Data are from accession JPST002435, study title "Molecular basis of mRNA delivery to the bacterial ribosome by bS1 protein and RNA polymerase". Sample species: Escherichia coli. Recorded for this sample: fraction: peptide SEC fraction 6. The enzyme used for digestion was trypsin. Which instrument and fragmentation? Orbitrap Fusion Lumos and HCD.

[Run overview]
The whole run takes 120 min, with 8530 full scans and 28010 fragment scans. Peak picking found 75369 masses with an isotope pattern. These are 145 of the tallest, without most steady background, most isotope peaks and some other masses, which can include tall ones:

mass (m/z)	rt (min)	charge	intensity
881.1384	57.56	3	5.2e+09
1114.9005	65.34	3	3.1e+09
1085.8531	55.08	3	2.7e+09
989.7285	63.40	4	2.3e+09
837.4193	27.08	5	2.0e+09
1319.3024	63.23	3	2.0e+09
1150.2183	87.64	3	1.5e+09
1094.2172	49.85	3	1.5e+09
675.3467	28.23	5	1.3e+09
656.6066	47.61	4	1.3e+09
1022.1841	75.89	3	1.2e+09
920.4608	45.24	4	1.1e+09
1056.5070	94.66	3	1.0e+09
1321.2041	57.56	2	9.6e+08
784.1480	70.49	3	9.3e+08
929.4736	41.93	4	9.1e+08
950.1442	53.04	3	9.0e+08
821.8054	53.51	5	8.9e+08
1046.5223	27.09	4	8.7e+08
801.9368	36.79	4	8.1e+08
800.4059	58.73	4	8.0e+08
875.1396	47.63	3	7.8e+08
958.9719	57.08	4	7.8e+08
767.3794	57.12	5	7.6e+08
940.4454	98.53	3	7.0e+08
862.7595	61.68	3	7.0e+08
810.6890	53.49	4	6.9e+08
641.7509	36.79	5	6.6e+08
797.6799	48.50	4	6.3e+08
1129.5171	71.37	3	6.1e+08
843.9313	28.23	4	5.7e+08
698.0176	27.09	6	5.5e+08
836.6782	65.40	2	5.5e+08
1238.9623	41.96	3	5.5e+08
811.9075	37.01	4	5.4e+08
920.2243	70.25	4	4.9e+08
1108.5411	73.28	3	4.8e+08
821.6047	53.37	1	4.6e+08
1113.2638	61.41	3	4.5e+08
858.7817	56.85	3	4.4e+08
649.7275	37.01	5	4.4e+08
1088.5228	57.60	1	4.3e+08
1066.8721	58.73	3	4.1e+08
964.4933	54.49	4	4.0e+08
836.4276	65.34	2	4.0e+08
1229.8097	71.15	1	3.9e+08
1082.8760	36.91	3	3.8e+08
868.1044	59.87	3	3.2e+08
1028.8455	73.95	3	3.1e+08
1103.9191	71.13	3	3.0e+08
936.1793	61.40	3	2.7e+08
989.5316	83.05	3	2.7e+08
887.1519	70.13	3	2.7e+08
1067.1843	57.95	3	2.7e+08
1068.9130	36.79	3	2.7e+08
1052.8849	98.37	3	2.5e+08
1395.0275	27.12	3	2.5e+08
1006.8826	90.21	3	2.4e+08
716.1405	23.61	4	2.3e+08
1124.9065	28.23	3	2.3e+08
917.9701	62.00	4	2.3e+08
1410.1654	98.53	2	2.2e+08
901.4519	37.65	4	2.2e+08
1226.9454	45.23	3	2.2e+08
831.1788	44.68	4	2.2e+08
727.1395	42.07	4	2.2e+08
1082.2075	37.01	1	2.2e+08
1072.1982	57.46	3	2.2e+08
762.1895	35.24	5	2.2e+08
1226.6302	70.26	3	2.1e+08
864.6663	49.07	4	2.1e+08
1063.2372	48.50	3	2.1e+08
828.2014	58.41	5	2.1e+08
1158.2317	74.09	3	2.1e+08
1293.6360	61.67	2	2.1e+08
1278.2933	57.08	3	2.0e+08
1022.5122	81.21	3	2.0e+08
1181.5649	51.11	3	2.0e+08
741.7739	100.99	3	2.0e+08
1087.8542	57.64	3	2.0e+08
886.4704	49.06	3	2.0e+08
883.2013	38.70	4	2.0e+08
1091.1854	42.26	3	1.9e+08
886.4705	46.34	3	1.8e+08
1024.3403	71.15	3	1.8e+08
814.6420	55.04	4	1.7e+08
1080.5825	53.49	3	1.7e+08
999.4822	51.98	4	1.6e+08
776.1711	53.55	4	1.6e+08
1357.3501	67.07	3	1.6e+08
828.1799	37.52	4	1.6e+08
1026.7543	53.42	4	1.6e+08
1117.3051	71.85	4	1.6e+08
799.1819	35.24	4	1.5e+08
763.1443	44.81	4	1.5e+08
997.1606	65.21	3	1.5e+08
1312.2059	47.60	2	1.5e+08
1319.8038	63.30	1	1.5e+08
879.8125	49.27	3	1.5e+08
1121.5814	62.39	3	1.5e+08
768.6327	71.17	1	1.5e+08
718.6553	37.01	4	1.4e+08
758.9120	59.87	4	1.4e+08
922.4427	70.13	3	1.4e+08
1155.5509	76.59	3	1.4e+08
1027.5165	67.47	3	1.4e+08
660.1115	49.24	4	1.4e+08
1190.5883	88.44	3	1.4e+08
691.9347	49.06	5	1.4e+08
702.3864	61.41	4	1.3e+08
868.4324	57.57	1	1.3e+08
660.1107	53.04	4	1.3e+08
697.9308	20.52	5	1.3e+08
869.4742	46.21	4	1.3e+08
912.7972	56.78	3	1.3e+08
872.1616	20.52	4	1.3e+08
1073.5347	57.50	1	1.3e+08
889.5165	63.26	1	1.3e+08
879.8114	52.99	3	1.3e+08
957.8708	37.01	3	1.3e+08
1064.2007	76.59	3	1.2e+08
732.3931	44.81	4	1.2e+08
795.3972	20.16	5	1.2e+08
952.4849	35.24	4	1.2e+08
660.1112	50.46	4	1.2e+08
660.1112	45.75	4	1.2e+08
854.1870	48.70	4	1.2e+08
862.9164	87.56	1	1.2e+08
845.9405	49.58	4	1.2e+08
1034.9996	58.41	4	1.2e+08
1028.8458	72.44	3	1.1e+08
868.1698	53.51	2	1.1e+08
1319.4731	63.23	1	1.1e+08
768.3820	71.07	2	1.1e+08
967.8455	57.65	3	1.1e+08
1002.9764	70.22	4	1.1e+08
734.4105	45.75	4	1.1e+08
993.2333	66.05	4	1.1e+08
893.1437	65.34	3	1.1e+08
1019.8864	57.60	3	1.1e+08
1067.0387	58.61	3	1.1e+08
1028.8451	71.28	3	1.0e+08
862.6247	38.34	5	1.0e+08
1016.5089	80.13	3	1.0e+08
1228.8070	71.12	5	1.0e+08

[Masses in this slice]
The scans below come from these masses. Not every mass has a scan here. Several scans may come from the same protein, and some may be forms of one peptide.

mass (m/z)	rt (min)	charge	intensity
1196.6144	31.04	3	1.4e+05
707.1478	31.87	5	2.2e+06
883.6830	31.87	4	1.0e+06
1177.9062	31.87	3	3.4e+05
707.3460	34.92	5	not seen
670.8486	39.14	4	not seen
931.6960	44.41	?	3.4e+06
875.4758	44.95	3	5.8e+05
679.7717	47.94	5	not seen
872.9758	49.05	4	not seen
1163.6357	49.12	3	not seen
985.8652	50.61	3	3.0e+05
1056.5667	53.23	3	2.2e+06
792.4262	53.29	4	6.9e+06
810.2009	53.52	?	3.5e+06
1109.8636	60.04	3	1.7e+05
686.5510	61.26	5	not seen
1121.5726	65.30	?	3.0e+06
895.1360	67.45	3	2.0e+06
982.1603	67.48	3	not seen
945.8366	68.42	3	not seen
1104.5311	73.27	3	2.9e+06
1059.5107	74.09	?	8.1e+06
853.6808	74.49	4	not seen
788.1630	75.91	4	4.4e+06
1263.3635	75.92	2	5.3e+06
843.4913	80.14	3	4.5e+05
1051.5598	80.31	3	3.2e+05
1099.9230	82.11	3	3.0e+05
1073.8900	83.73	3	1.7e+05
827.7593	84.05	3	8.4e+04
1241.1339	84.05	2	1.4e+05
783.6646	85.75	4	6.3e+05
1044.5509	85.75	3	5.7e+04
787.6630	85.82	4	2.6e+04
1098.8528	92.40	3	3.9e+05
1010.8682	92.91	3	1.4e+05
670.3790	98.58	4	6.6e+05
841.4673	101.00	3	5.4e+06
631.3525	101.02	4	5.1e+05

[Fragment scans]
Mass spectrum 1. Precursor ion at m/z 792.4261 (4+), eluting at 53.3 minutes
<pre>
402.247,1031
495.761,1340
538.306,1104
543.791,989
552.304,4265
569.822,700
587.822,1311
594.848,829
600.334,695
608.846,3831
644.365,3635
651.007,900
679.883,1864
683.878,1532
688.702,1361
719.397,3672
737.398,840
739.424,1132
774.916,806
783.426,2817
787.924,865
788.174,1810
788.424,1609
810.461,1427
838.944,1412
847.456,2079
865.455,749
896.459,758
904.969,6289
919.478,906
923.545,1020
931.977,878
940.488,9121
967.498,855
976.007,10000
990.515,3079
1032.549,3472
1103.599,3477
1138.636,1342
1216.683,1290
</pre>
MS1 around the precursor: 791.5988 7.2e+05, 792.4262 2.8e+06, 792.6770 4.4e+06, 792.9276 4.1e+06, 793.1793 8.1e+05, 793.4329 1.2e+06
Best hit: GNGVNQHVLAILAADQQADLSQLASHIGGLR (very strong)
From: Multifunctional Ser/Thr-tRNA deacylase ProXp-y (proXp-y, P64484)
Peaks accounted for:
ion	m/z
y19 2+	976.007
y18 2+	940.488
y17 2+	904.969
b11 2+	552.304
b12 2+	608.846
y14 2+	719.397
b13 2+	644.365
b11	1103.599
y20 2+	1032.549
b10	990.515
y15 2+	783.426
y16 2+	847.456
b14 2+	679.883
prec-NH3 4+	788.174
prec-NH3 4+ 13C	788.424
y13 2+	683.878
y8	810.461
y16-NH3 2+	838.944
y20 3+	688.702
y11	1138.636
b10 2+	495.761
b12	1216.683
y7	739.424
y4	402.247
y9	923.545
b11-NH3 2+	543.791
b9	919.478
y19 3+	651.007
y18-NH3 2+	931.977
prec-H2O 4+	787.924
y19-NH3 2+	967.498
b15 2+	737.398
y15-NH3 2+	774.916
y17-NH3 2+	896.459
b17 2+	865.455
y11 2+	569.822
b12-NH3 2+	600.334

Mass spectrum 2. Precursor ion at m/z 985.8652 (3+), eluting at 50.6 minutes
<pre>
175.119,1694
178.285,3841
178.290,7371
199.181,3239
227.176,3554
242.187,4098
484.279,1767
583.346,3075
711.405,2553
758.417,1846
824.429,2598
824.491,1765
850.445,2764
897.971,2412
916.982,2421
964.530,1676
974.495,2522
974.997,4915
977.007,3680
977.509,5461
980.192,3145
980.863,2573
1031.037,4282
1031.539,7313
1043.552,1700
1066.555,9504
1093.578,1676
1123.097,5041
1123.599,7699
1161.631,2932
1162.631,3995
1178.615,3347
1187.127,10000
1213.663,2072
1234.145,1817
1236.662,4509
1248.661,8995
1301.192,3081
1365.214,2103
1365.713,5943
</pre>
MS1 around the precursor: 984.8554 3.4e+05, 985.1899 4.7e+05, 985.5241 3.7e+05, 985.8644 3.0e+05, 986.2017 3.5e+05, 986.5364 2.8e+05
Best hit: ILEQVQLALDNAQE[Methyl]KPDVIYLTGGSAR (very weak); ILEQVQLALDNAQEK[Methyl]PDVIYLTGGSAR (very weak)
The peaks do not settle the modification site.
From: Uncharacterized chaperone protein YegD (yegD, P36928), if the peptide is right
Fragments explained for the first candidate:
ion	m/z
y22 2+	1187.127
y20 2+	1066.555
y12	1248.661
y21 2+ 13C	1123.599
y19 2+ 13C	1031.539
y25 2+ 13C	1365.713
y21 2+	1123.097
y18 2+ 13C	974.997
y23 2+	1236.662
y19 2+	1031.037
b2	227.176
y22-NH3 2+	1178.615
a2	199.181
prec-NH3 3+	980.192
b5	583.346
y8	824.429
b6	711.405
y18 2+	974.495
y17 2+	916.982
y25 2+	1365.214
b4	484.279
b7	824.491
y1	175.119

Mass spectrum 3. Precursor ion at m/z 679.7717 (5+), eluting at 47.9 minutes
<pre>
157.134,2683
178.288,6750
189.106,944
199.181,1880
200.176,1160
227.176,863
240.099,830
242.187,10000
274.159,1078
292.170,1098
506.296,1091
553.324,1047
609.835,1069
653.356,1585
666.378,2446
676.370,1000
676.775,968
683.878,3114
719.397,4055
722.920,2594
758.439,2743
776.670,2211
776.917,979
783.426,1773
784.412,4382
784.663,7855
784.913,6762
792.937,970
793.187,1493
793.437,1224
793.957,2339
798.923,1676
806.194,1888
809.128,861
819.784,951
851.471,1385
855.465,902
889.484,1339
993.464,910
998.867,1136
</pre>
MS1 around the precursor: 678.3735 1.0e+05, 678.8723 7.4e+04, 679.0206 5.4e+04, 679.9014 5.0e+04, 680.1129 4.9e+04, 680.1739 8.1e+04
Against scan 1, this peptide measures about 228.15 Da heavier. The peaks in common include that scan's y13 2+, y14 2+ and y15 2+. Shifted by that mass, divided by the ion's charge: that scan's b10 2+ to 609.835 (b12 2+ here), b11 2+ to 666.378 (b13 2+ here), b12 2+ to 722.920 (b14 2+ here), b13 2+ to 758.439 (b15 2+ here), b14 2+ to 793.957 (b16 2+ here).
Best hit: VKGN[Deamidated]GVNQHVLAILAADQQADLSQLASHIGGLR (weak); VKGNGVN[Deamidated]QHVLAILAADQQADLSQLASHIGGLR (very weak)
The peaks do not settle the modification site.
From: Multifunctional Ser/Thr-tRNA deacylase ProXp-y (proXp-y, P64484), if the peptide is right
Fragments explained for the first candidate:
ion	m/z
y14 2+	719.397
y13 2+	683.878
b15 2+	758.439
b14 2+	722.920
b13 2+	666.378
b16 2+	793.957
y15 2+	783.426
b19 3+	653.356
b17 2+	851.471
y8-NH3	793.437
a2	200.176
b12 2+	609.835
prec-NH3 5+	676.370

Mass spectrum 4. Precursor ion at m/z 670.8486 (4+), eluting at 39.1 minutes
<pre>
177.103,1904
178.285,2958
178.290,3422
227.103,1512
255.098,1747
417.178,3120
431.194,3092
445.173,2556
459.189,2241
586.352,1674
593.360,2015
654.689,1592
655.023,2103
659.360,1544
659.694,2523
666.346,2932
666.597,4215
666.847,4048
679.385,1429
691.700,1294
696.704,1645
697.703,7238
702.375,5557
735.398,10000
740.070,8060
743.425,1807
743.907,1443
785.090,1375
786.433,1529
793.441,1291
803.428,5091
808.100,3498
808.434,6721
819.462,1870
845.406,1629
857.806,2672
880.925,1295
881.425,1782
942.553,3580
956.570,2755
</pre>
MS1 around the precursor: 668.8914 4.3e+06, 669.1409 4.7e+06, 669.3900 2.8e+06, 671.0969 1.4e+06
Best hit: EEGFIEDFKVEGD[Methyl]TKPELELTLK (very weak); EEGFIEDFKVEGDTKPE[Methyl]LELTLK (very weak); EEGFIEDFKVEGDTKPELE[Methyl]LTLK (very weak); EEGFIEDFKVEGDTK[Methyl]PELELTLK (very weak)
The peaks do not settle the modification site.
From: Small ribosomal subunit protein uS8 (rpsH, P0A7W9), if the peptide is right
Fragments explained for the first candidate:
ion	m/z
y13-NH3 2+	735.398
y19 3+	740.070
y21 3+ 13C	808.434
y18 3+	702.375
prec-NH3 4+	666.597
prec-NH3 4+ 13C	666.847
y8	942.553
y21 3+	808.100
prec-H2O 4+	666.346
b4-H2O	445.173
y17 3+ 13C	659.694
y10 2+	586.352
y17 3+	659.360
int PE	227.103
y13 2+	743.907
y12 2+	679.385
y14 2+	793.441

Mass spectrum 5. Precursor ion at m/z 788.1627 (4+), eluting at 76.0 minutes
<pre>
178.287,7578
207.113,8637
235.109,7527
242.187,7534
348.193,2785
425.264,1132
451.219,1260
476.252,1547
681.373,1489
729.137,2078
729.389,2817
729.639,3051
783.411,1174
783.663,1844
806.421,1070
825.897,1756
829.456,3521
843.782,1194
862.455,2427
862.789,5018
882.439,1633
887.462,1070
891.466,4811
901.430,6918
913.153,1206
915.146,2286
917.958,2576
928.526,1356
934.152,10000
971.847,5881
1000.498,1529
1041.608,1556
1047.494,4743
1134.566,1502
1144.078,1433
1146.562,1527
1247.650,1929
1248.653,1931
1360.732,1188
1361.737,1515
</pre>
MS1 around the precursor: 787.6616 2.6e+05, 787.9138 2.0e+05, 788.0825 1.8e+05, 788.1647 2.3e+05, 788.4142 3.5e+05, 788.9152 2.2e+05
Best hit: SFLGASGLKPQQVALFEDLVC[Carbamidomethyl]AMM[Oxidation]LHIR as its M+2 isotope (weak); SFLGASGLKPQQVALFEDLVC[Carbamidomethyl]AM[Oxidation]MLHIR as its M+2 isotope (weak)
The peaks do not settle the modification site.
From: Uncharacterized chaperone protein YegD (yegD, P36928)
Fragments explained for the first candidate:
ion	m/z
y25 3+	934.152
a2	207.113
int LK	242.187
b2	235.109
y26 3+	971.847
y22 3+ 13C	862.789
y23 3+	891.466
y8	1047.494
y26 4+ 13C2	729.639
y26 4+ 13C	729.389
b3	348.193
y15 2+	917.958
y22 3+	862.455
y24 3+	915.146
y26 4+	729.137
prec-NH3 4+ 13C	783.663
y13 2+	825.897
y14 2+	882.439
b5	476.252
y9	1146.562
y19 2+	1144.078
prec-NH3 4+	783.411
y3	425.264
y7	887.462

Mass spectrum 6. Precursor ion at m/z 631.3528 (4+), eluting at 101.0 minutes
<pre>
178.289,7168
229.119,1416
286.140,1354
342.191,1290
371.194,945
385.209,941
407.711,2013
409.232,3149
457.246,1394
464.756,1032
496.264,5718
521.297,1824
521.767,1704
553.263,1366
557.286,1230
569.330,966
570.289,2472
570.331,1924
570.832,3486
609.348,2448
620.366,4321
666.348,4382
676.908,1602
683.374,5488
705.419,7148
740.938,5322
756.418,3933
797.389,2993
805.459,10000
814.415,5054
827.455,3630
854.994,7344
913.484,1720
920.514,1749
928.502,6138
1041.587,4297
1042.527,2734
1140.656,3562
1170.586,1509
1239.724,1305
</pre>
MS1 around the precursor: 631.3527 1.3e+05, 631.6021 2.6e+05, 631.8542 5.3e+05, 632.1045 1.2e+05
Best hit: VGEVANLMVEAGLVVLTAFISPHR (very strong)
From: Adenylyl-sulfate kinase (cysC, P0A6J2)
Peaks accounted for:
ion	m/z
y15 2+	805.459
y16 2+	854.994
y13 2+	705.419
y8	928.502
y4	496.264
b7	683.374
y14 2+	740.938
b8	814.415
b7-NH3	666.348
y11 2+	620.366
y9	1041.587
y6	756.418
y7	827.455
y10	1140.656
y10 2+	570.832
y3	409.232
b8-NH3	797.389
b10	1042.527
b6	570.289
y5	609.348
y16 3+	570.331
y9 2+	521.297
y17 2+	920.514
b9	913.484
y12 2+	676.908
b12	1170.586
int EV	229.119
b6-NH3	553.263
b3	286.140
y11	1239.724
y8 2+	464.756
int EAGL	371.194
b4	385.209

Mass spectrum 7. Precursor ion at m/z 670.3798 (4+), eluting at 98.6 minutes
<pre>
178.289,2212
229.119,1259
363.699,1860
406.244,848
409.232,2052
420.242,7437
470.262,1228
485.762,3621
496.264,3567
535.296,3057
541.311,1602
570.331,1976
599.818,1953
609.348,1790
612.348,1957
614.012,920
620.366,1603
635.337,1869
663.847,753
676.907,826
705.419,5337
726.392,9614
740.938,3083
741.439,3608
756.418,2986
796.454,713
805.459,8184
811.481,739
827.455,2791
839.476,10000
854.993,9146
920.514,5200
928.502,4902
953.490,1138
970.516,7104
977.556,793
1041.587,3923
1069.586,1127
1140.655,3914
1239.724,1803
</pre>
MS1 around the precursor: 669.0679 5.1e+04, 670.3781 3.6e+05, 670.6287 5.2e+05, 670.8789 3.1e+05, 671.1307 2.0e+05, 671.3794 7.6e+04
Compared with scan 6, this peptide measures about 156.11 Da heavier. Recurring here: that scan's y11 2+, y12 2+, y13 2+, y14 2+, y15 2+, y16 2+, y16 3+ and y17 2+. Shifted by that mass: that scan's b4 to 541.311 (b5 here), b6 to 726.392 (b7 here), b7 to 839.476 (b8 here), b8 to 970.516 (b9 here), b9 to 1069.586 (b10 here).
Best hit: RVGEVANLMVEAGLVVLTAFISPHR (very strong)
From: Adenylyl-sulfate kinase (cysC, P0A6J2)
Peaks accounted for:
ion	m/z
b8	839.476
b7	726.392
y16 2+	854.993
y15 2+	805.459
b8 2+	420.242
b9	970.516
y13 2+	705.419
y17 2+	920.514
y8	928.502
y9	1041.587
y10	1140.655
b9 2+	485.762
y14 2+ 13C	741.439
y4	496.264
y14 2+	740.938
b10 2+	535.296
y6	756.418
y7	827.455
y3	409.232
y16 3+	570.331
b6	612.348
b11 2+	599.818
b12 2+	635.337
b7 2+	363.699
y11	1239.724
y5	609.348
y11 2+	620.366
b5	541.311
int EV	229.119
b9-NH3	953.490
b10	1069.586
y17 3+	614.012
y12 2+	676.907
b13 2+	663.847
a8	811.481
y15-H2O 2+	796.454

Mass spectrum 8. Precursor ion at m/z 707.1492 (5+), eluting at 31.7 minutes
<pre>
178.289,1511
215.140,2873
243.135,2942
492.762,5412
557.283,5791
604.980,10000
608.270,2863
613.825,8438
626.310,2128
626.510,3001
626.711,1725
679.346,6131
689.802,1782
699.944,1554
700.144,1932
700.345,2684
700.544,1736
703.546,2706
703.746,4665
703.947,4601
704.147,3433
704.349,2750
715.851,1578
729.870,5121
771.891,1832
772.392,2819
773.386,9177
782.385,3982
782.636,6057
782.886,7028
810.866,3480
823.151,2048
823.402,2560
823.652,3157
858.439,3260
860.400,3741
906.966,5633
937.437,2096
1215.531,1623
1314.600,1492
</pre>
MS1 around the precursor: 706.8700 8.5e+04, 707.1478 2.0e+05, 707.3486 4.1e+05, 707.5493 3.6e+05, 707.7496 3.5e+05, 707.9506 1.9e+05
Best hit: EIYPNGTETHTYVDVPGLSTMLEGASRPGHFR (strong)
From: Pantothenate synthetase (panC, P31663)
Peaks accounted for:
ion	m/z
y17 3+	604.980
y14 2+	773.386
y11 2+	613.825
y12 2+	679.346
y10 2+	557.283
y17 2+	906.966
y9 2+	492.762
y13 2+	729.870
prec-NH3 5+	703.746
prec-NH3 5+ 13C	703.947
b15 2+	860.400
b14 2+	810.866
prec-NH3 5+ 13C2	704.147
y16 2+	858.439
b2	243.135
a2	215.140
prec-NH3 5+ 13C3	704.349
prec-H2O 5+	703.546
b17 2+	937.437

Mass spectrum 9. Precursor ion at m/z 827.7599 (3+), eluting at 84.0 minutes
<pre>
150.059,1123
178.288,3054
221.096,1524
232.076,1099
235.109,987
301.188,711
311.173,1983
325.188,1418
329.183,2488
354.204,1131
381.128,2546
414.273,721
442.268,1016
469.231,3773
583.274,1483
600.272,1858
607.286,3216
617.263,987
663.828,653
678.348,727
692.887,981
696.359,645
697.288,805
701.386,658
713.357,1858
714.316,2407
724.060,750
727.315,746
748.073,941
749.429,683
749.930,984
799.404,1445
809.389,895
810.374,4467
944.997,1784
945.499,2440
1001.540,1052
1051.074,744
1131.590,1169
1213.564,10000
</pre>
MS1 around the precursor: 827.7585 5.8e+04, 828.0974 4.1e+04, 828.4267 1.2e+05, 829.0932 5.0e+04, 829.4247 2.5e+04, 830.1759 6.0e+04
Best hit: SFLGASGLKPQQVALFEDLVC[Carbamidomethyl]AM (strong)
From: Uncharacterized chaperone protein YegD (yegD, P36928)
Peaks accounted for:
ion	m/z
y3	381.128
b18 2+ 13C	945.499
b18 2+	944.997
y2	221.096
y1	150.059
b19 2+	1001.540
b2	235.109
b15 2+ 13C	749.930
b14 2+	692.887
b20 2+	1051.074
b15 2+	749.429

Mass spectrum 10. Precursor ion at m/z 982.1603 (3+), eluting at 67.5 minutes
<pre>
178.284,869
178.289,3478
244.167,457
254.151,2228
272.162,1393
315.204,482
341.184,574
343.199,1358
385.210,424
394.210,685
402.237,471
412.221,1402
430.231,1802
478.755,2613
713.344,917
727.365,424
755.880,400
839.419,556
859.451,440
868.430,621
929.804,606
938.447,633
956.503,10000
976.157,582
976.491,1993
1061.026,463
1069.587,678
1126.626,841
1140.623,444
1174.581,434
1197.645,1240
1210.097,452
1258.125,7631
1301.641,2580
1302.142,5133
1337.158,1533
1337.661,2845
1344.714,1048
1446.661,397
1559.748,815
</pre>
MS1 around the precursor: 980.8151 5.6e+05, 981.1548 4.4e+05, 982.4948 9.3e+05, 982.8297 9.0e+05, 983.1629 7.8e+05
Best hit: ASLASPAEVDELTGC[Carbamidomethyl]VFGAIPPFSFHPK (strong)
From: Multifunctional Ser/Thr-tRNA deacylase ProXp-y (proXp-y, P64484)
Peaks accounted for:
ion	m/z
y8	956.503
y23 2+	1258.125
y24 2+ 13C	1302.142
y25 2+ 13C	1337.661
y8 2+	478.755
y24 2+	1301.641
b3-H2O	254.151
prec-NH3 3+	976.491
b5	430.231
y25 2+	1337.158
b5-H2O	412.221
b3	272.162
b4	343.199
y11	1197.645
y12	1344.714
int PPFSFH	713.344
y9	1069.587
prec-H2O 3+	976.157
a4	315.204
a5	402.237
y2	244.167
y10	1140.623
y7	859.451
b8	727.365

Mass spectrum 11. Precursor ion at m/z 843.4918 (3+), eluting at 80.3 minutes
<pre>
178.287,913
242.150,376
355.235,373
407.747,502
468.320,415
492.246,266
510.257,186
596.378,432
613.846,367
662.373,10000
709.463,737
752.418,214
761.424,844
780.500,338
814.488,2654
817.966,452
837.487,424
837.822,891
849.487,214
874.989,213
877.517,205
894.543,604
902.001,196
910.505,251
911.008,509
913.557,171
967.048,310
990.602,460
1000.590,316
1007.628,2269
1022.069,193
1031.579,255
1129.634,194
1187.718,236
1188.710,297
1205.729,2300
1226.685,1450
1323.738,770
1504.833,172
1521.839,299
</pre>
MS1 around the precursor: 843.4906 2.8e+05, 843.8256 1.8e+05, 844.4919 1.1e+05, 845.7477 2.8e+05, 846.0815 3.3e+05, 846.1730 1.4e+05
Best hit: AGLLLQLANLPTPPESVPINMLVK (very strong)
From: Biotin synthase (bioB, Q8X825)
Peaks accounted for:
ion	m/z
y12 2+	662.373
y7	814.488
b12	1205.729
b10	1007.628
y11	1226.685
prec-NH3 3+	837.822
y14 2+	761.424
y12	1323.738
b7	709.463
b9	894.543
y17 2+ 13C	911.008
y7 2+	407.747
b10-NH3	990.602
y15 2+	817.966
b6	596.378
prec-H2O 3+	837.487
b5	468.320
b3	242.150
b4	355.235
y11 2+	613.846
b8	780.500
y9	1000.590
y18 2+	967.048
y14	1521.839
b12-NH3	1188.710
y17 2+	910.505
b12-H2O	1187.718
y14-H2O 2+	752.418
y16 2+	874.989
b9-NH3	877.517
y17-NH3 2+	902.001
y10	1129.634
y19-H2O 2+	1022.069
int PPESV	510.257
y8	913.557

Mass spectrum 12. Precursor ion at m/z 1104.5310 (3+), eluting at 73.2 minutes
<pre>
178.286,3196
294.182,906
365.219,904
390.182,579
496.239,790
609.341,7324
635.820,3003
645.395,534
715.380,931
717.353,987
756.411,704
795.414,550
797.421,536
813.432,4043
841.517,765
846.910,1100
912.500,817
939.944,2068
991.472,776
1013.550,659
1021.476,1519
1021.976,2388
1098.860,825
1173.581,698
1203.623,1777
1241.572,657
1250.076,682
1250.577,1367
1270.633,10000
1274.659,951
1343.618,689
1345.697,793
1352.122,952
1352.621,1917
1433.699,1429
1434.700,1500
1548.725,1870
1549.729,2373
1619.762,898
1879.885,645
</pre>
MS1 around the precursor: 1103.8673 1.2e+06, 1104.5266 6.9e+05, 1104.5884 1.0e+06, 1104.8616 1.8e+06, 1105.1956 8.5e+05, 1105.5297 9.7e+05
Best hit: C[Carbamidomethyl]TKPGGYNLIVAAMDTADYPC[Carbamidomethyl]TVGFPFAFK (very strong)
From: Tellurite methyltransferase (tehB, P25397)
Peaks accounted for:
ion	m/z
y11	1270.633
y5	609.341
y7	813.432
y11 2+	635.820
b19 2+ 13C	1021.976
y13 13C	1549.729
b18 2+	939.944
b25 2+ 13C	1352.621
y13	1548.725
b11	1203.623
b19 2+	1021.476
y12 13C	1434.700
y12	1433.699
b23 2+ 13C	1250.577
b16 2+	846.910
y12 2+	717.353
b25 2+	1352.122
b12	1274.659
y2	294.182
y3	365.219
y14	1619.762
prec-NH3 3+	1098.860
y8	912.500
b13	1345.697
b9 2+	496.239
b9	991.472
y6	756.411
y10	1173.581
b25-NH3 2+	1343.618
b23 2+	1250.076
y9	1013.550
b23-NH3 2+	1241.572
b3	390.182

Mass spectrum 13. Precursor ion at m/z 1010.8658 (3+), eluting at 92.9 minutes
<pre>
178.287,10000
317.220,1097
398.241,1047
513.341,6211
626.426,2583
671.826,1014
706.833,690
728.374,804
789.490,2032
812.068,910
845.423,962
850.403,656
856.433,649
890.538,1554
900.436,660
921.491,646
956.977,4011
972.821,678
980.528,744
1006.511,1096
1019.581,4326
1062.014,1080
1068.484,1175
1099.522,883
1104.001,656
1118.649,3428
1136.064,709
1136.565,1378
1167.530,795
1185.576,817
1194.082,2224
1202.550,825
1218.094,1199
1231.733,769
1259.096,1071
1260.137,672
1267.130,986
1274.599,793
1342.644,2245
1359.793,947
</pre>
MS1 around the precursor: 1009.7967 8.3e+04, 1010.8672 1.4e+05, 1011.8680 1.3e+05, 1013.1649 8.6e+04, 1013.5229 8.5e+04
Best hit: QVAVSGWQENSGVSLEQLVETYLPVGLK (very strong)
From: 1-(5-phosphoribosyl)-5-[(5-phosphoribosylamino)methylideneamino] imidazole-4-carboxamide isomerase (hisA, Q9S5G4)
Peaks accounted for:
ion	m/z
y5	513.341
y9	1019.581
y10	1118.649
y6	626.426
b13	1342.644
y7	789.490
y8	890.538
y3	317.220
b4	398.241
y12	1359.793
b10	1099.522
b7	728.374
y11	1231.733
b8	856.433

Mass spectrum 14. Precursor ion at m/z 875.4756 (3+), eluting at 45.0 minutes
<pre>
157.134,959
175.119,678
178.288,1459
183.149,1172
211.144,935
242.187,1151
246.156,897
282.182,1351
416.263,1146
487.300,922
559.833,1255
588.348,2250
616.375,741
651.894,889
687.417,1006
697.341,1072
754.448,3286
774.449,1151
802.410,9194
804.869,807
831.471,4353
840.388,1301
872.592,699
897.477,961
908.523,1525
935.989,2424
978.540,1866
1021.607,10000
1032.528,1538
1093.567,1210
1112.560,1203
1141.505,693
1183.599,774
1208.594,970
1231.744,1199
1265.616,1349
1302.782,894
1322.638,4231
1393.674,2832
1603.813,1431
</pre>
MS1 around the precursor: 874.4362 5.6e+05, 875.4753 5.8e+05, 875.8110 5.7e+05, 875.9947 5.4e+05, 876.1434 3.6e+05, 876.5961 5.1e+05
Best hit: KALAEQLPGIPIAGGDDFGSVTAGLAR (very strong)
From: Uncharacterized chaperone protein YegD (yegD, P36928)
Peaks accounted for:
ion	m/z
b10	1021.607
y17 2+	802.410
y9	831.471
y14	1322.638
b7	754.448
y15	1393.674
y20 2+	935.989
y6	588.348
y10	978.540
b9	908.523
y17	1603.813
int PIA	282.182
y13	1265.616
b11 2+	559.833
y11	1093.567
y23-NH3 2+	1112.560
b12	1231.744
int LP-CO	183.149
y8	774.449
y4	416.263
y15 2+	697.341
y7	687.417
y12	1208.594
b18 2+	897.477
int LP	211.144
y5	487.300
y2	246.156
b13	1302.782
b13 2+	651.894
b12 2+	616.375
y1	175.119

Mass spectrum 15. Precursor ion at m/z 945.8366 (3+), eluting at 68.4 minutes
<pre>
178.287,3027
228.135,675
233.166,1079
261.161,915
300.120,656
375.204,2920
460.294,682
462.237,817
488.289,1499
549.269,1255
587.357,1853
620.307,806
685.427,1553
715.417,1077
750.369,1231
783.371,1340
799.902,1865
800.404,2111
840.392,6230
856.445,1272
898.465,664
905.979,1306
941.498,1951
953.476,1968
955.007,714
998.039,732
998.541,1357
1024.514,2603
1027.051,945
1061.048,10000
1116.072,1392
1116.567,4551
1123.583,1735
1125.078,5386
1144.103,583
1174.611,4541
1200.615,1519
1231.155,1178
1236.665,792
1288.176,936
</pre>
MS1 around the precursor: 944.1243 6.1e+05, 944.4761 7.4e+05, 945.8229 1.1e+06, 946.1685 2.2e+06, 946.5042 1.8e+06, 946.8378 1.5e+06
Best hit: LFNLVQPDIAC[Carbamidomethyl]FGEKDFQQLALIR (strong)
From: Pantothenate synthetase (panC, P31663)
Peaks accounted for:
ion	m/z
y18 2+	1061.048
y19 2+	1125.078
y19-NH3 2+	1116.567
y20 2+	1174.611
b3	375.204
b5	587.357
b4	488.289
y19-H2O 2+	1116.072
y21 2+	1231.155
a2	233.166
b6	715.417
y22 2+	1288.176
b2	261.161
int FGEK	462.237
y16 2+	955.007
a4	460.294
int NL	228.135
y15 2+	898.465

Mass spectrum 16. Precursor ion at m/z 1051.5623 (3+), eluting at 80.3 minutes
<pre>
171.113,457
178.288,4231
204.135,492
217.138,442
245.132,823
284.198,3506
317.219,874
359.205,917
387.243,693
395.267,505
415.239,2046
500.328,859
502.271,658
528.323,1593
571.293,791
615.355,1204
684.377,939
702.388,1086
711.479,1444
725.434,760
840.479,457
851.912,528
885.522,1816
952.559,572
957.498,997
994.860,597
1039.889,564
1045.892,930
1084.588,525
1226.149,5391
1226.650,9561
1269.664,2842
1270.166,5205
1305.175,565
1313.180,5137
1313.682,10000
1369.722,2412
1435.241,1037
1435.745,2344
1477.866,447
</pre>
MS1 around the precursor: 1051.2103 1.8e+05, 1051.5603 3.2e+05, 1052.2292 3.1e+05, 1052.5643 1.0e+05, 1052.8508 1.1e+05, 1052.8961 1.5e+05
Best hit: GIIMLSSPADESFFAQLDKYDIPVVVIGK (strong)
From: Uncharacterized HTH-type transcriptional regulator YcjW (ycjW, P77615)
Peaks accounted for:
ion	m/z
y24 2+ 13C	1313.682
y22 2+ 13C	1226.650
y22 2+	1226.149
y23 2+ 13C	1270.166
y24 2+	1313.180
b3	284.198
y23 2+	1269.664
y25 2+	1369.722
y26 2+ 13C	1435.745
b4	415.239
b5	528.323
y7	711.479
b6	615.355
b7	702.388
y26 2+	1435.241
b7-H2O	684.377
prec-NH3 3+	1045.892
y3	317.219
a5	500.328
int IM	245.132
a4	387.243
y27 3+	994.860
y19 2+	1084.588
int PVVV	395.267
y2	204.135
b2	171.113
int IM-CO	217.138

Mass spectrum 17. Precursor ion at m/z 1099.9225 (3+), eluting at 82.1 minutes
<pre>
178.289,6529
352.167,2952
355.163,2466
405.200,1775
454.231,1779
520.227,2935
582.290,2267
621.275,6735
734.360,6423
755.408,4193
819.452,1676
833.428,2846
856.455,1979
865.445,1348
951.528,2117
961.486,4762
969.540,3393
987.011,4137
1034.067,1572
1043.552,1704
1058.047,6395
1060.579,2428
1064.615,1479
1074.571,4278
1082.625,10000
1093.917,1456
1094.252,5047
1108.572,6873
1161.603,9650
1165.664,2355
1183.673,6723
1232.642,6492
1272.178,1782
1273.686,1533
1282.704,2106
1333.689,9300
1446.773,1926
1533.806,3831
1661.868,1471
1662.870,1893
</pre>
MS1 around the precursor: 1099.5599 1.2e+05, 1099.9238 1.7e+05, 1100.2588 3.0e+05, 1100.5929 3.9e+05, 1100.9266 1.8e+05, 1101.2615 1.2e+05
Best hit: LQAQASGVTLLTPEQVQSLTASLQVLTDEEK (very strong)
From: Nuclease SbcCD subunit C (sbcC, P13458)
Peaks accounted for:
ion	m/z
b11	1082.625
y10	1161.603
y12	1333.689
y20 2+	1108.572
y5	621.275
b12	1183.673
y11	1232.642
y6	734.360
y19 2+	1058.047
prec-NH3 3+	1094.252
y8	961.486
y9	1074.571
b8	755.408
y14	1533.806
b10	969.540
y4	520.227
y7	833.428
int PEQ	355.163
b12-H2O	1165.664
b6-NH3	582.290
b10-H2O	951.528
b9	856.455
y13	1446.773
y15 13C	1662.870
y23 2+	1272.178
int PEQV	454.231
y3	405.200
b11-H2O	1064.615
y15	1661.868
prec-H2O 3+	1093.917

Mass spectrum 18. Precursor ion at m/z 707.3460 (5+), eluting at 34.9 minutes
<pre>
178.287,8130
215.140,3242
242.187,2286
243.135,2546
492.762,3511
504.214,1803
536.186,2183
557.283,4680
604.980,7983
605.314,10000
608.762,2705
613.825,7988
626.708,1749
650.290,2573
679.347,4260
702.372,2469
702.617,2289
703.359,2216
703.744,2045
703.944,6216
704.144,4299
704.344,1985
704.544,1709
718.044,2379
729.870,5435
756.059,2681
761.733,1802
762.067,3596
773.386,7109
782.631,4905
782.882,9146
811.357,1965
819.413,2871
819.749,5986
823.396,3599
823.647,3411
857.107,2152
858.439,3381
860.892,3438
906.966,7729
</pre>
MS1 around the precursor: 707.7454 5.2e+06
Against scan 8, this peptide measures about 0.98 Da heavier. Shared peaks include scan 8's y10 2+, y11 2+, y12 2+, y13 2+, y14 2+, y16 2+, y17 2+ and y17 3+. Shifted by that mass, divided by the ion's charge: that scan's b14 2+ to 811.357, b15 2+ to 860.892.
Best hit: EIYPN[Deamidated]GTETHTYVDVPGLSTMLEGASRPGHFR (moderate)
From: Pantothenate synthetase (panC, P31663), if the peptide is right
Peaks accounted for:
ion	m/z
y11-NH3 2+	605.314
y11 2+	613.825
y17 3+	604.980
y17 2+	906.966
y14 2+	773.386
prec-NH3 5+	703.944
y13 2+	729.870
y10 2+	557.283
prec-NH3 5+ 13C	704.144
y12 2+	679.347
y9 2+	492.762
b15 2+	860.892
y16 2+	858.439
a2	215.140
b2	243.135
prec-H2O 5+	703.744
prec-NH3 5+ 13C2	704.344
b14 2+	811.357
prec-NH3 5+ 13C3	704.544

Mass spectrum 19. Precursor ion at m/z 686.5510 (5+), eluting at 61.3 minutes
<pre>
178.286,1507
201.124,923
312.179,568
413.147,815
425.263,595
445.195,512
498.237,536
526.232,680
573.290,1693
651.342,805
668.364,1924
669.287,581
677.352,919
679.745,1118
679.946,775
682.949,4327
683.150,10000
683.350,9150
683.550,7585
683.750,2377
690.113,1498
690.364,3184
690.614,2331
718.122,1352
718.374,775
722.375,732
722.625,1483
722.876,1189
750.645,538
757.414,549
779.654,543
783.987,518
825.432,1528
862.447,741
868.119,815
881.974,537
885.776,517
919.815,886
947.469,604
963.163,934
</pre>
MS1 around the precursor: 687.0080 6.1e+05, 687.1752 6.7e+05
Best hit: QWDLEGVQFHPESILSEQGHQLLANFLHR (weak)
From: Aminodeoxychorismate synthase component 2 (pabA, P00903), if the peptide is right
Peaks accounted for:
ion	m/z
prec-NH3 5+	683.150
prec-NH3 5+ 13C	683.350
prec-NH3 5+ 13C2	683.550
prec-H2O 5+	682.949
prec-NH3 5+ 13C3	683.750
y14 2+	825.432
y24 3+	919.815
b3-NH3	413.147
b4-NH3	526.232
y3	425.263
y2	312.179
y6	757.414
y15 2+	881.974

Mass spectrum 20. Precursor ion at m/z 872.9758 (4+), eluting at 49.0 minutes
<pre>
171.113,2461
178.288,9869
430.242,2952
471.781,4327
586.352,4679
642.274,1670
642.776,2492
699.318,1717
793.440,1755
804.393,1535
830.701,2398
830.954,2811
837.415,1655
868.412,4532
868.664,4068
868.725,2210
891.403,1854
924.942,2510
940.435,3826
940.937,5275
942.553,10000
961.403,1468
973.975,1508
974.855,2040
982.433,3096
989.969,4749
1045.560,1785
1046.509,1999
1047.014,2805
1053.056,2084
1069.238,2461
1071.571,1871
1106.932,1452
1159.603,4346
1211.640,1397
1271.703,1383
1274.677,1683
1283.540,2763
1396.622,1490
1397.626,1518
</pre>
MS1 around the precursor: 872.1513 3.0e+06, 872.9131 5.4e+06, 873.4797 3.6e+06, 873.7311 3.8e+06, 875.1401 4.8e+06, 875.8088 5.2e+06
Best hit: VAIANVLKEEGFIEDFKVE[Methyl]GDTKPELELTLK (very weak); VAIANVLKEEGFIEDFKVEGD[Methyl]TKPELELTLK (very weak)
The peaks do not settle the modification site.
From: Small ribosomal subunit protein uS8 (rpsH, P0A7W9), if the peptide is right
Fragments explained for the first candidate:
ion	m/z
y8	942.553
y10 2+	586.352
b21 2+	1159.603
y8 2+	471.781
b2	171.113
y28 3+	1069.238
prec-NH3 4+	868.725
y18 2+	1053.056
y27 3+	1045.560
y14 2+	793.440
y29 3+	1106.932
y21 2+	1211.640
b12	1271.703

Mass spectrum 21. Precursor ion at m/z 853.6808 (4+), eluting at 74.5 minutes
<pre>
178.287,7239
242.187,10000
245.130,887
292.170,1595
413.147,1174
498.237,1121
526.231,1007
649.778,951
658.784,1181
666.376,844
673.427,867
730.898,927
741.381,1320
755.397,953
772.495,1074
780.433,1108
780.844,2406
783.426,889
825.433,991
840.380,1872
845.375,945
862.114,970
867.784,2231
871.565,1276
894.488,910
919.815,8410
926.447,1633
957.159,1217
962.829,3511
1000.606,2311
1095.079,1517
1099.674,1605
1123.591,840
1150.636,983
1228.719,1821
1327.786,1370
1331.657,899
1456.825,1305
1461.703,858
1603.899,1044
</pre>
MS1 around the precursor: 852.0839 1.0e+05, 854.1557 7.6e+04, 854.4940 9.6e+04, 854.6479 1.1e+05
Best hit: [Gln->pyro-Glu]-QWDLEGVQFHPESILSEQGHQLLANFLHR (weak)
From: Aminodeoxychorismate synthase component 2 (pabA, P00903), if the peptide is right
Peaks accounted for:
ion	m/z
y24 3+	919.815
y25 3+	962.829
y22 3+	867.784
y19 2+	1095.079
b3	413.147
a4	498.237
b4	526.231
y14 2+	825.433

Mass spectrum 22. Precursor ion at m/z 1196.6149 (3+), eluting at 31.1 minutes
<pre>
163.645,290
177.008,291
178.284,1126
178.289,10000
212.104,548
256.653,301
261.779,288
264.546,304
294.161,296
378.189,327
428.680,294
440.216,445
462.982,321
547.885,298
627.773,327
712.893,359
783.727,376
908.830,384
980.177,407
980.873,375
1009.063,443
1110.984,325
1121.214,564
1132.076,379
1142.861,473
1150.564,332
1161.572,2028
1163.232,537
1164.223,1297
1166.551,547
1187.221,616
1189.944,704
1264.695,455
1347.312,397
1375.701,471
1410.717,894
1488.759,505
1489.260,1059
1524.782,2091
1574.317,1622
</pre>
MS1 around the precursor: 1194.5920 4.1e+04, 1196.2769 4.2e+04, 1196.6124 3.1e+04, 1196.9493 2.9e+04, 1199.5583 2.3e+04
Best hit: NPDIVAGVAALKDHRPYVVGFAAETNNVEEYAR as its M+2 isotope (weak)
From: Coenzyme A biosynthesis bifunctional protein CoaBC (coaBC, P0ABQ0), if the peptide is right
Peaks accounted for:
ion	m/z
b29 2+	1524.782
y20 2+	1161.572
y27 2+ 13C	1489.260
prec-H2O 3+	1189.944
b2	212.104
y27 2+	1488.759
b13	1264.695
b4	440.216

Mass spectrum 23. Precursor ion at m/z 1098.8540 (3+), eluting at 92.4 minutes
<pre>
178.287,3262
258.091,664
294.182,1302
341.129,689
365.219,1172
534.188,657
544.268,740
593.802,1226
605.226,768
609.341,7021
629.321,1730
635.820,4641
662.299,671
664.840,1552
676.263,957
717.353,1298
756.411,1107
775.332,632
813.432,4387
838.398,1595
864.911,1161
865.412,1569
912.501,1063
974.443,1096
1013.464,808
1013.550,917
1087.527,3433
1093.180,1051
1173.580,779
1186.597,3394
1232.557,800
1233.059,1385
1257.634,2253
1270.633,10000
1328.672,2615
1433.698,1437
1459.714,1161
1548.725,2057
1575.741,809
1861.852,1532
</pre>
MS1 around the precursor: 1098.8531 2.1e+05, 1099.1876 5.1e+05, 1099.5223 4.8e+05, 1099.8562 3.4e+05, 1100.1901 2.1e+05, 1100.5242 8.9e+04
Against scan 12, the neutral mass is about 17.03 Da lighter. Shared peaks include that scan's y8, y9, y10, y11, y11 2+, y12, y12 2+ and y13. Shifted by that mass, divided by the ion's charge: scan 12's b9 to 974.443, b11 to 1186.597, b12 to 1257.634, b13 to 1328.672, b16 2+ to 838.398.
Best hit: C[Pyro-carbamidomethyl]TKPGGYNLIVAAMDTADYPC[Carbamidomethyl]TVGFPFAFK (moderate)
From: Tellurite methyltransferase (tehB, P25397), if the peptide is right
Peaks accounted for:
ion	m/z
y11	1270.633
y5	609.341
y11 2+	635.820
y7	813.432
b10	1087.527
b11	1186.597
b13	1328.672
b12	1257.634
y13	1548.725
b12 2+	629.321
b16 2+	838.398
b17-H2O 2+ 13C	865.412
b13 2+	664.840
b18	1861.852
y12	1433.698
b23-NH3 2+	1233.059
y2	294.182
y12 2+	717.353
b11 2+	593.802
y3	365.219
b17-H2O 2+	864.911
b14	1459.714
y6	756.411
b9	974.443
y8	912.501
prec-NH3 3+	1093.180
y9	1013.550
b23-H2O 2+	1232.557
y10	1173.580
b10 2+	544.268
int PC[Carbamidomethyl]TVGF	662.299
int PC[Carbamidomethyl]	258.091

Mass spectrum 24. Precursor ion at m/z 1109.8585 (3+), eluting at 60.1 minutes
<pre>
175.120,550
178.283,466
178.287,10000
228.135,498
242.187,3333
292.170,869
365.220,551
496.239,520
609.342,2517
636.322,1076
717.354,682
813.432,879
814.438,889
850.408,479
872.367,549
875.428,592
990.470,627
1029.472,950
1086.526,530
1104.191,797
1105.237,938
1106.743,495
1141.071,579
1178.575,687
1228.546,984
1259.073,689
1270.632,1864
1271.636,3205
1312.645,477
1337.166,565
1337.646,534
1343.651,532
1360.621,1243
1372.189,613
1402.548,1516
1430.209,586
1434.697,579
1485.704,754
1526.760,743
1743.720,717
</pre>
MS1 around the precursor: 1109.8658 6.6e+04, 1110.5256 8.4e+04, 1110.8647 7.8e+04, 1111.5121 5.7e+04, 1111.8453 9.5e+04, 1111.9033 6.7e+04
Compared with scan 12, this peptide measures about 15.98 Da heavier. Shared peaks include scan 12's b9 2+, y3, y5, y7, y11 and y12 2+. Moved by the same mass, divided by the ion's charge: scan 12's b19 2+ to 1029.472.
Best hit: C[Carbamidomethyl]TKPGGYNLIVAAM[Oxidation]DTADYPC[Carbamidomethyl]TVGFPFAFK (weak)
From: Tellurite methyltransferase (tehB, P25397), if the peptide is right
Peaks accounted for:
ion	m/z
y5	609.342
y11	1270.632
b19 2+	1029.472
y7 13C	814.438
y7	813.432
prec-NH3 3+	1104.191
y12 2+	717.354
y3	365.220
b9 2+	496.239

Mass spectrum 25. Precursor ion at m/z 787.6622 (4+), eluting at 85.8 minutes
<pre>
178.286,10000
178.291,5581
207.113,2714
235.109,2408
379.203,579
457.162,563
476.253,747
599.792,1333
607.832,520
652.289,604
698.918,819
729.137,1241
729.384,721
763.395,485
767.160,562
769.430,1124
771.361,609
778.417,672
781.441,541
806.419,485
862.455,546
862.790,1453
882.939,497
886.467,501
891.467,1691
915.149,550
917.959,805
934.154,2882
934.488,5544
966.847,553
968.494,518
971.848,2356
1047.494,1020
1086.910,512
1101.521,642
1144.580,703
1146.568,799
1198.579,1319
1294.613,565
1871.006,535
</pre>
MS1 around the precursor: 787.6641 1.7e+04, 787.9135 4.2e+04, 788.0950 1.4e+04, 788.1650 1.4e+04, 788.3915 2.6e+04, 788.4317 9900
Best hit: SFLGASGLKPQQVALFEDLVC[Carbamidomethyl]AM[Oxidation]MLHIR (weak); SFLGASGLKPQQVALFEDLVC[Carbamidomethyl]AMM[Oxidation]LHIR (weak)
The peaks do not settle the modification site.
From: Uncharacterized chaperone protein YegD (yegD, P36928)
Fragments explained for the first candidate:
ion	m/z
y25 3+ 13C	934.488
y25 3+	934.154
a2	207.113
b2	235.109
y26 3+	971.848
y23 3+	891.467
y22 3+ 13C	862.790
y26 4+	729.137
y8	1047.494
y15 2+	917.959
y9	1146.568
b5	476.253
y26 4+ 13C	729.384
y24 3+	915.149
y22 3+	862.455
b12 2+	607.832

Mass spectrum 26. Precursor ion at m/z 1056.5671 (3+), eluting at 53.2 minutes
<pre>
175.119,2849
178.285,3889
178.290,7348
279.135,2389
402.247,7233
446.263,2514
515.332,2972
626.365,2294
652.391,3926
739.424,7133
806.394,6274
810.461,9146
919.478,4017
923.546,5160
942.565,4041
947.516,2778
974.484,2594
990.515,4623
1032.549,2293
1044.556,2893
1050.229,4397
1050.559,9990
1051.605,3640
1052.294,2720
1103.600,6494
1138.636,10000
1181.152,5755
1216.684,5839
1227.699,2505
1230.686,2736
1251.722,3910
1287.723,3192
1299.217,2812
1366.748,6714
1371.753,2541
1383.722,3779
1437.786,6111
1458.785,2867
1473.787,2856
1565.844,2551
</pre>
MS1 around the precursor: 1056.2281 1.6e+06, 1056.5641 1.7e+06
Best hit: GNGVNQHVLAILAADQQADLSQLASHIGGLR as its M+1 isotope (very strong)
From: Multifunctional Ser/Thr-tRNA deacylase ProXp-y (proXp-y, P64484)
Peaks accounted for:
ion	m/z
y11	1138.636
prec-NH3 3+	1050.559
y8	810.461
y4	402.247
y7	739.424
y13	1366.748
b11	1103.600
b8	806.394
y14	1437.786
b12	1216.684
y23 2+	1181.152
y9	923.546
b10	990.515
prec-H2O 3+	1050.229
b9	919.478
y6	652.391
y12	1251.722
y10	1051.605
b13	1287.723
y5	515.332
b15	1473.787
y1	175.119
y25 2+	1299.217
y24 2+	1230.686
y15	1565.844
y12 2+	626.365
y20 2+	1032.549

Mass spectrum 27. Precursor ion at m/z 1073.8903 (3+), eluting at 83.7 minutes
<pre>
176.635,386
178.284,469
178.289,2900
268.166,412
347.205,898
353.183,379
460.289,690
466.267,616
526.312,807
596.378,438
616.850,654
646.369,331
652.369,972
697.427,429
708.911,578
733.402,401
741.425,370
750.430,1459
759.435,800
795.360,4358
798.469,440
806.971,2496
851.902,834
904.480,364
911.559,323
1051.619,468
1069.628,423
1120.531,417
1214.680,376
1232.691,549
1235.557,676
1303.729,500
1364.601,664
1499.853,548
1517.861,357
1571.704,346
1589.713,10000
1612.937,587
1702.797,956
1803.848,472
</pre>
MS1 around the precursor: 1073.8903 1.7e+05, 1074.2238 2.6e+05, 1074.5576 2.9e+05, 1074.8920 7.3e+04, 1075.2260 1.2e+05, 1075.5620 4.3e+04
Best hit: QQLLLTTLTGYALTLPQEDEEESWLATR (very strong)
From: Nuclease SbcCD subunit C (sbcC, P13458)
Peaks accounted for:
ion	m/z
y13	1589.713
y13 2+	795.360
y14	1702.797
y3	347.205
y14 2+	851.902
y4	460.289
y10	1235.557
y11	1364.601
b4-NH3	466.267
b15-H2O	1612.937
b11	1232.691
b14-H2O	1499.853
b12	1303.729
y15	1803.848
b10-H2O	1051.619
b7	798.469
b5	596.378
b6	697.427
b10	1069.628
y9	1120.531
y6	733.402
b3-NH3	353.183
b11-H2O	1214.680
b14	1517.861
y13-H2O	1571.704
y5	646.369
b8	911.559

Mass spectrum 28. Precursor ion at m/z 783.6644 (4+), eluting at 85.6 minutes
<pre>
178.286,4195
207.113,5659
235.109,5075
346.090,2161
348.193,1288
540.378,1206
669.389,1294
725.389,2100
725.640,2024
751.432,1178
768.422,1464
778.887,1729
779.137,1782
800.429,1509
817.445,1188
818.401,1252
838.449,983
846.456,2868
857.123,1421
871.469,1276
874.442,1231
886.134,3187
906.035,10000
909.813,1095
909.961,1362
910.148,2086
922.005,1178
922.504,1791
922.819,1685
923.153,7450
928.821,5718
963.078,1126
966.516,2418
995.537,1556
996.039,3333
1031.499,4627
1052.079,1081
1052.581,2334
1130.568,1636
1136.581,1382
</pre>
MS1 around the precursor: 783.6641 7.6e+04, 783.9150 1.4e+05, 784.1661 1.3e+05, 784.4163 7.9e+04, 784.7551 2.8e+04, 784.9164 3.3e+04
Compared with scan 9, the neutral mass is about 650.37 Da heavier. The peaks in common include scan 9's b2. Shifted by that mass: scan 9's y1 to 800.429 (y6 here), y2 to 871.469 (y7 here), y3 to 1031.499 (y8 here).
Best hit: SFLGASGLKPQQVALFEDLVC[Carbamidomethyl]AMMLHIR (strong)
From: Uncharacterized chaperone protein YegD (yegD, P36928)
Peaks accounted for:
ion	m/z
y25 3+	928.821
a2	207.113
b2	235.109
y8	1031.499
y23 3+	886.134
y26 3+	966.516
y24 3+ 13C	910.148
y9	1130.568
y6	800.429
y22 3+	857.123
y15 2+	909.961
y5	669.389
b3	348.193
y7	871.469
y14 2+	874.442
y24 3+	909.813

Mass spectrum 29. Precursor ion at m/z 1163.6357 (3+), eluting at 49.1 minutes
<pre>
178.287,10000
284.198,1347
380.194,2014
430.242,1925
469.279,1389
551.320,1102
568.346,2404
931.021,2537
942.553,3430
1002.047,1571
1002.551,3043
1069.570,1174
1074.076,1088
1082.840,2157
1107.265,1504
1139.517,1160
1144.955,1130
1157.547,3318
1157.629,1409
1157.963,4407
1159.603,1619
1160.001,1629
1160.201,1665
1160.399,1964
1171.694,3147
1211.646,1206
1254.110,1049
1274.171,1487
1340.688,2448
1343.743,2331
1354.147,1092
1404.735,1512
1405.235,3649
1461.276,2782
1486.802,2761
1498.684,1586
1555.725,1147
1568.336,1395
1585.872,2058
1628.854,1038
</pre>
Best hit: VAIANVLKEEGFIEDFKVE[Methyl]GDTKPELELTLK (weak)
From: Small ribosomal subunit protein uS8 (rpsH, P0A7W9), if the peptide is right
Peaks accounted for:
ion	m/z
prec-NH3 3+	1157.963
y24 2+ 13C	1405.235
y8	942.553
y10	1171.694
b18 2+ 13C	1002.551
y25 2+	1461.276
y13	1486.802
y16 2+	931.021
y23 2+	1340.688
b6	568.346
y12	1343.743
y14	1585.872
b21 2+	1159.603
b18 2+	1002.047
y24 2+	1404.735
b23 2+	1274.171
prec-H2O 3+	1157.629
b5	469.279
b3	284.198
y21 2+	1211.646
b6-NH3	551.320
b15	1628.854

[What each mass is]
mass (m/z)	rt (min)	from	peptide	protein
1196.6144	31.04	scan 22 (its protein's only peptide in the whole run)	NPDIVAGVAALKDHRPYVVGFAAETNNVEEYAR as its M+2 isotope (uncertain)	coaBC, if the peptide is right (rests on one peptide)
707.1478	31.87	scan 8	EIYPNGTETHTYVDVPGLSTMLEGASRPGHFR	panC
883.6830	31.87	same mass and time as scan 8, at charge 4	EIYPNGTETHTYVDVPGLSTMLEGASRPGHFR	panC
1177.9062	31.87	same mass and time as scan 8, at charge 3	EIYPNGTETHTYVDVPGLSTMLEGASRPGHFR	panC
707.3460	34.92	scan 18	EIYPN[Deamidated]GTETHTYVDVPGLSTMLEGASRPGHFR (uncertain)	panC, if the peptide is right
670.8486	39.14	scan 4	EEGFIEDFKVEGD[Methyl]TKPELELTLK (only a guess)	rpsH, if the peptide is right
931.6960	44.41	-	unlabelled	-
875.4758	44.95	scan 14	KALAEQLPGIPIAGGDDFGSVTAGLAR	yegD
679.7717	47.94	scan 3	VKGN[Deamidated]GVNQHVLAILAADQQADLSQLASHIGGLR (uncertain)	proXp-y, if the peptide is right
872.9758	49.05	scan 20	VAIANVLKEEGFIEDFKVE[Methyl]GDTKPELELTLK (only a guess)	rpsH, if the peptide is right
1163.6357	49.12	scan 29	VAIANVLKEEGFIEDFKVE[Methyl]GDTKPELELTLK (only a guess)	rpsH, if the peptide is right
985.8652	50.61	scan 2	ILEQVQLALDNAQE[Methyl]KPDVIYLTGGSAR (only a guess)	yegD, if the peptide is right
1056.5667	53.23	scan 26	GNGVNQHVLAILAADQQADLSQLASHIGGLR as its M+1 isotope	proXp-y
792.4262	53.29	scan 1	GNGVNQHVLAILAADQQADLSQLASHIGGLR	proXp-y
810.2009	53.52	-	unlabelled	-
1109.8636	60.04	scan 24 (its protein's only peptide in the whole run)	C[Carbamidomethyl]TKPGGYNLIVAAM[Oxidation]DTADYPC[Carbamidomethyl]TVGFPFAFK (uncertain)	tehB, if the peptide is right (rests on one peptide)
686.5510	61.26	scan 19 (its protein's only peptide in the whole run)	QWDLEGVQFHPESILSEQGHQLLANFLHR (uncertain)	pabA, if the peptide is right (rests on one peptide)
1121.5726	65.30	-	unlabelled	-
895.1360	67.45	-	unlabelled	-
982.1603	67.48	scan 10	ASLASPAEVDELTGC[Carbamidomethyl]VFGAIPPFSFHPK	proXp-y
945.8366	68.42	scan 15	LFNLVQPDIAC[Carbamidomethyl]FGEKDFQQLALIR	panC
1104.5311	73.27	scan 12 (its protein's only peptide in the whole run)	C[Carbamidomethyl]TKPGGYNLIVAAMDTADYPC[Carbamidomethyl]TVGFPFAFK	tehB (rests on one peptide)
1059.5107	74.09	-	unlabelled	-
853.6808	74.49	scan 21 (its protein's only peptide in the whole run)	[Gln->pyro-Glu]-QWDLEGVQFHPESILSEQGHQLLANFLHR (uncertain)	pabA, if the peptide is right (rests on one peptide)
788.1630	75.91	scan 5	SFLGASGLKPQQVALFEDLVC[Carbamidomethyl]AMM[Oxidation]LHIR as its M+2 isotope (site uncertain)	yegD
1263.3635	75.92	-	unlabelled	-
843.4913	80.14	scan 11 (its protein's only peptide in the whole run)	AGLLLQLANLPTPPESVPINMLVK	bioB (rests on one peptide)
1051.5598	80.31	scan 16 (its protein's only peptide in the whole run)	GIIMLSSPADESFFAQLDKYDIPVVVIGK	ycjW (rests on one peptide)
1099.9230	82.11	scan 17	LQAQASGVTLLTPEQVQSLTASLQVLTDEEK	sbcC
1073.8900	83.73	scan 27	QQLLLTTLTGYALTLPQEDEEESWLATR	sbcC
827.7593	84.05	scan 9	SFLGASGLKPQQVALFEDLVC[Carbamidomethyl]AM	yegD
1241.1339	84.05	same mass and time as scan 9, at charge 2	SFLGASGLKPQQVALFEDLVC[Carbamidomethyl]AM	yegD
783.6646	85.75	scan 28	SFLGASGLKPQQVALFEDLVC[Carbamidomethyl]AMMLHIR	yegD
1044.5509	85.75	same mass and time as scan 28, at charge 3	SFLGASGLKPQQVALFEDLVC[Carbamidomethyl]AMMLHIR	yegD
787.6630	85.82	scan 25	SFLGASGLKPQQVALFEDLVC[Carbamidomethyl]AM[Oxidation]MLHIR (site uncertain)	yegD
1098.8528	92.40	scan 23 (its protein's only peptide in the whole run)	C[Pyro-carbamidomethyl]TKPGGYNLIVAAMDTADYPC[Carbamidomethyl]TVGFPFAFK (uncertain)	tehB, if the peptide is right (rests on one peptide)
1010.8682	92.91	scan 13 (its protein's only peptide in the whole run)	QVAVSGWQENSGVSLEQLVETYLPVGLK	hisA (rests on one peptide)
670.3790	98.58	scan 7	RVGEVANLMVEAGLVVLTAFISPHR	cysC
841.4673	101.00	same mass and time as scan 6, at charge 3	VGEVANLMVEAGLVVLTAFISPHR	cysC
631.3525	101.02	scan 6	VGEVANLMVEAGLVVLTAFISPHR	cysC

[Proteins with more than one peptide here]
- Scans 1, 10 and 26: 2 peptides of Multifunctional Ser/Thr-tRNA deacylase ProXp-y (proXp-y, P64484). These scans cover residues 60-118 of its 167 residues. Scan 3 may belong here too.
- Scans 5, 9, 14, 25 and 28: 3 peptides of Uncharacterized chaperone protein YegD (yegD, P36928). These scans cover residues 111-138 and 417-443 of its 450 residues. Scan 2 may belong here too.
- Scans 6 and 7: 2 peptides of Adenylyl-sulfate kinase (cysC, P0A6J2). These scans cover residues 88-112 of its 201 residues.
- Scans 8 and 15: 2 peptides of Pantothenate synthetase (panC, P31663). These scans cover residues 97-128 and 137-160 of its 283 residues. Scan 18 may belong here too.
- Scans 17 and 27: 2 peptides of Nuclease SbcCD subunit C (sbcC, P13458). These scans cover residues 203-233 and 643-670 of its 1048 residues.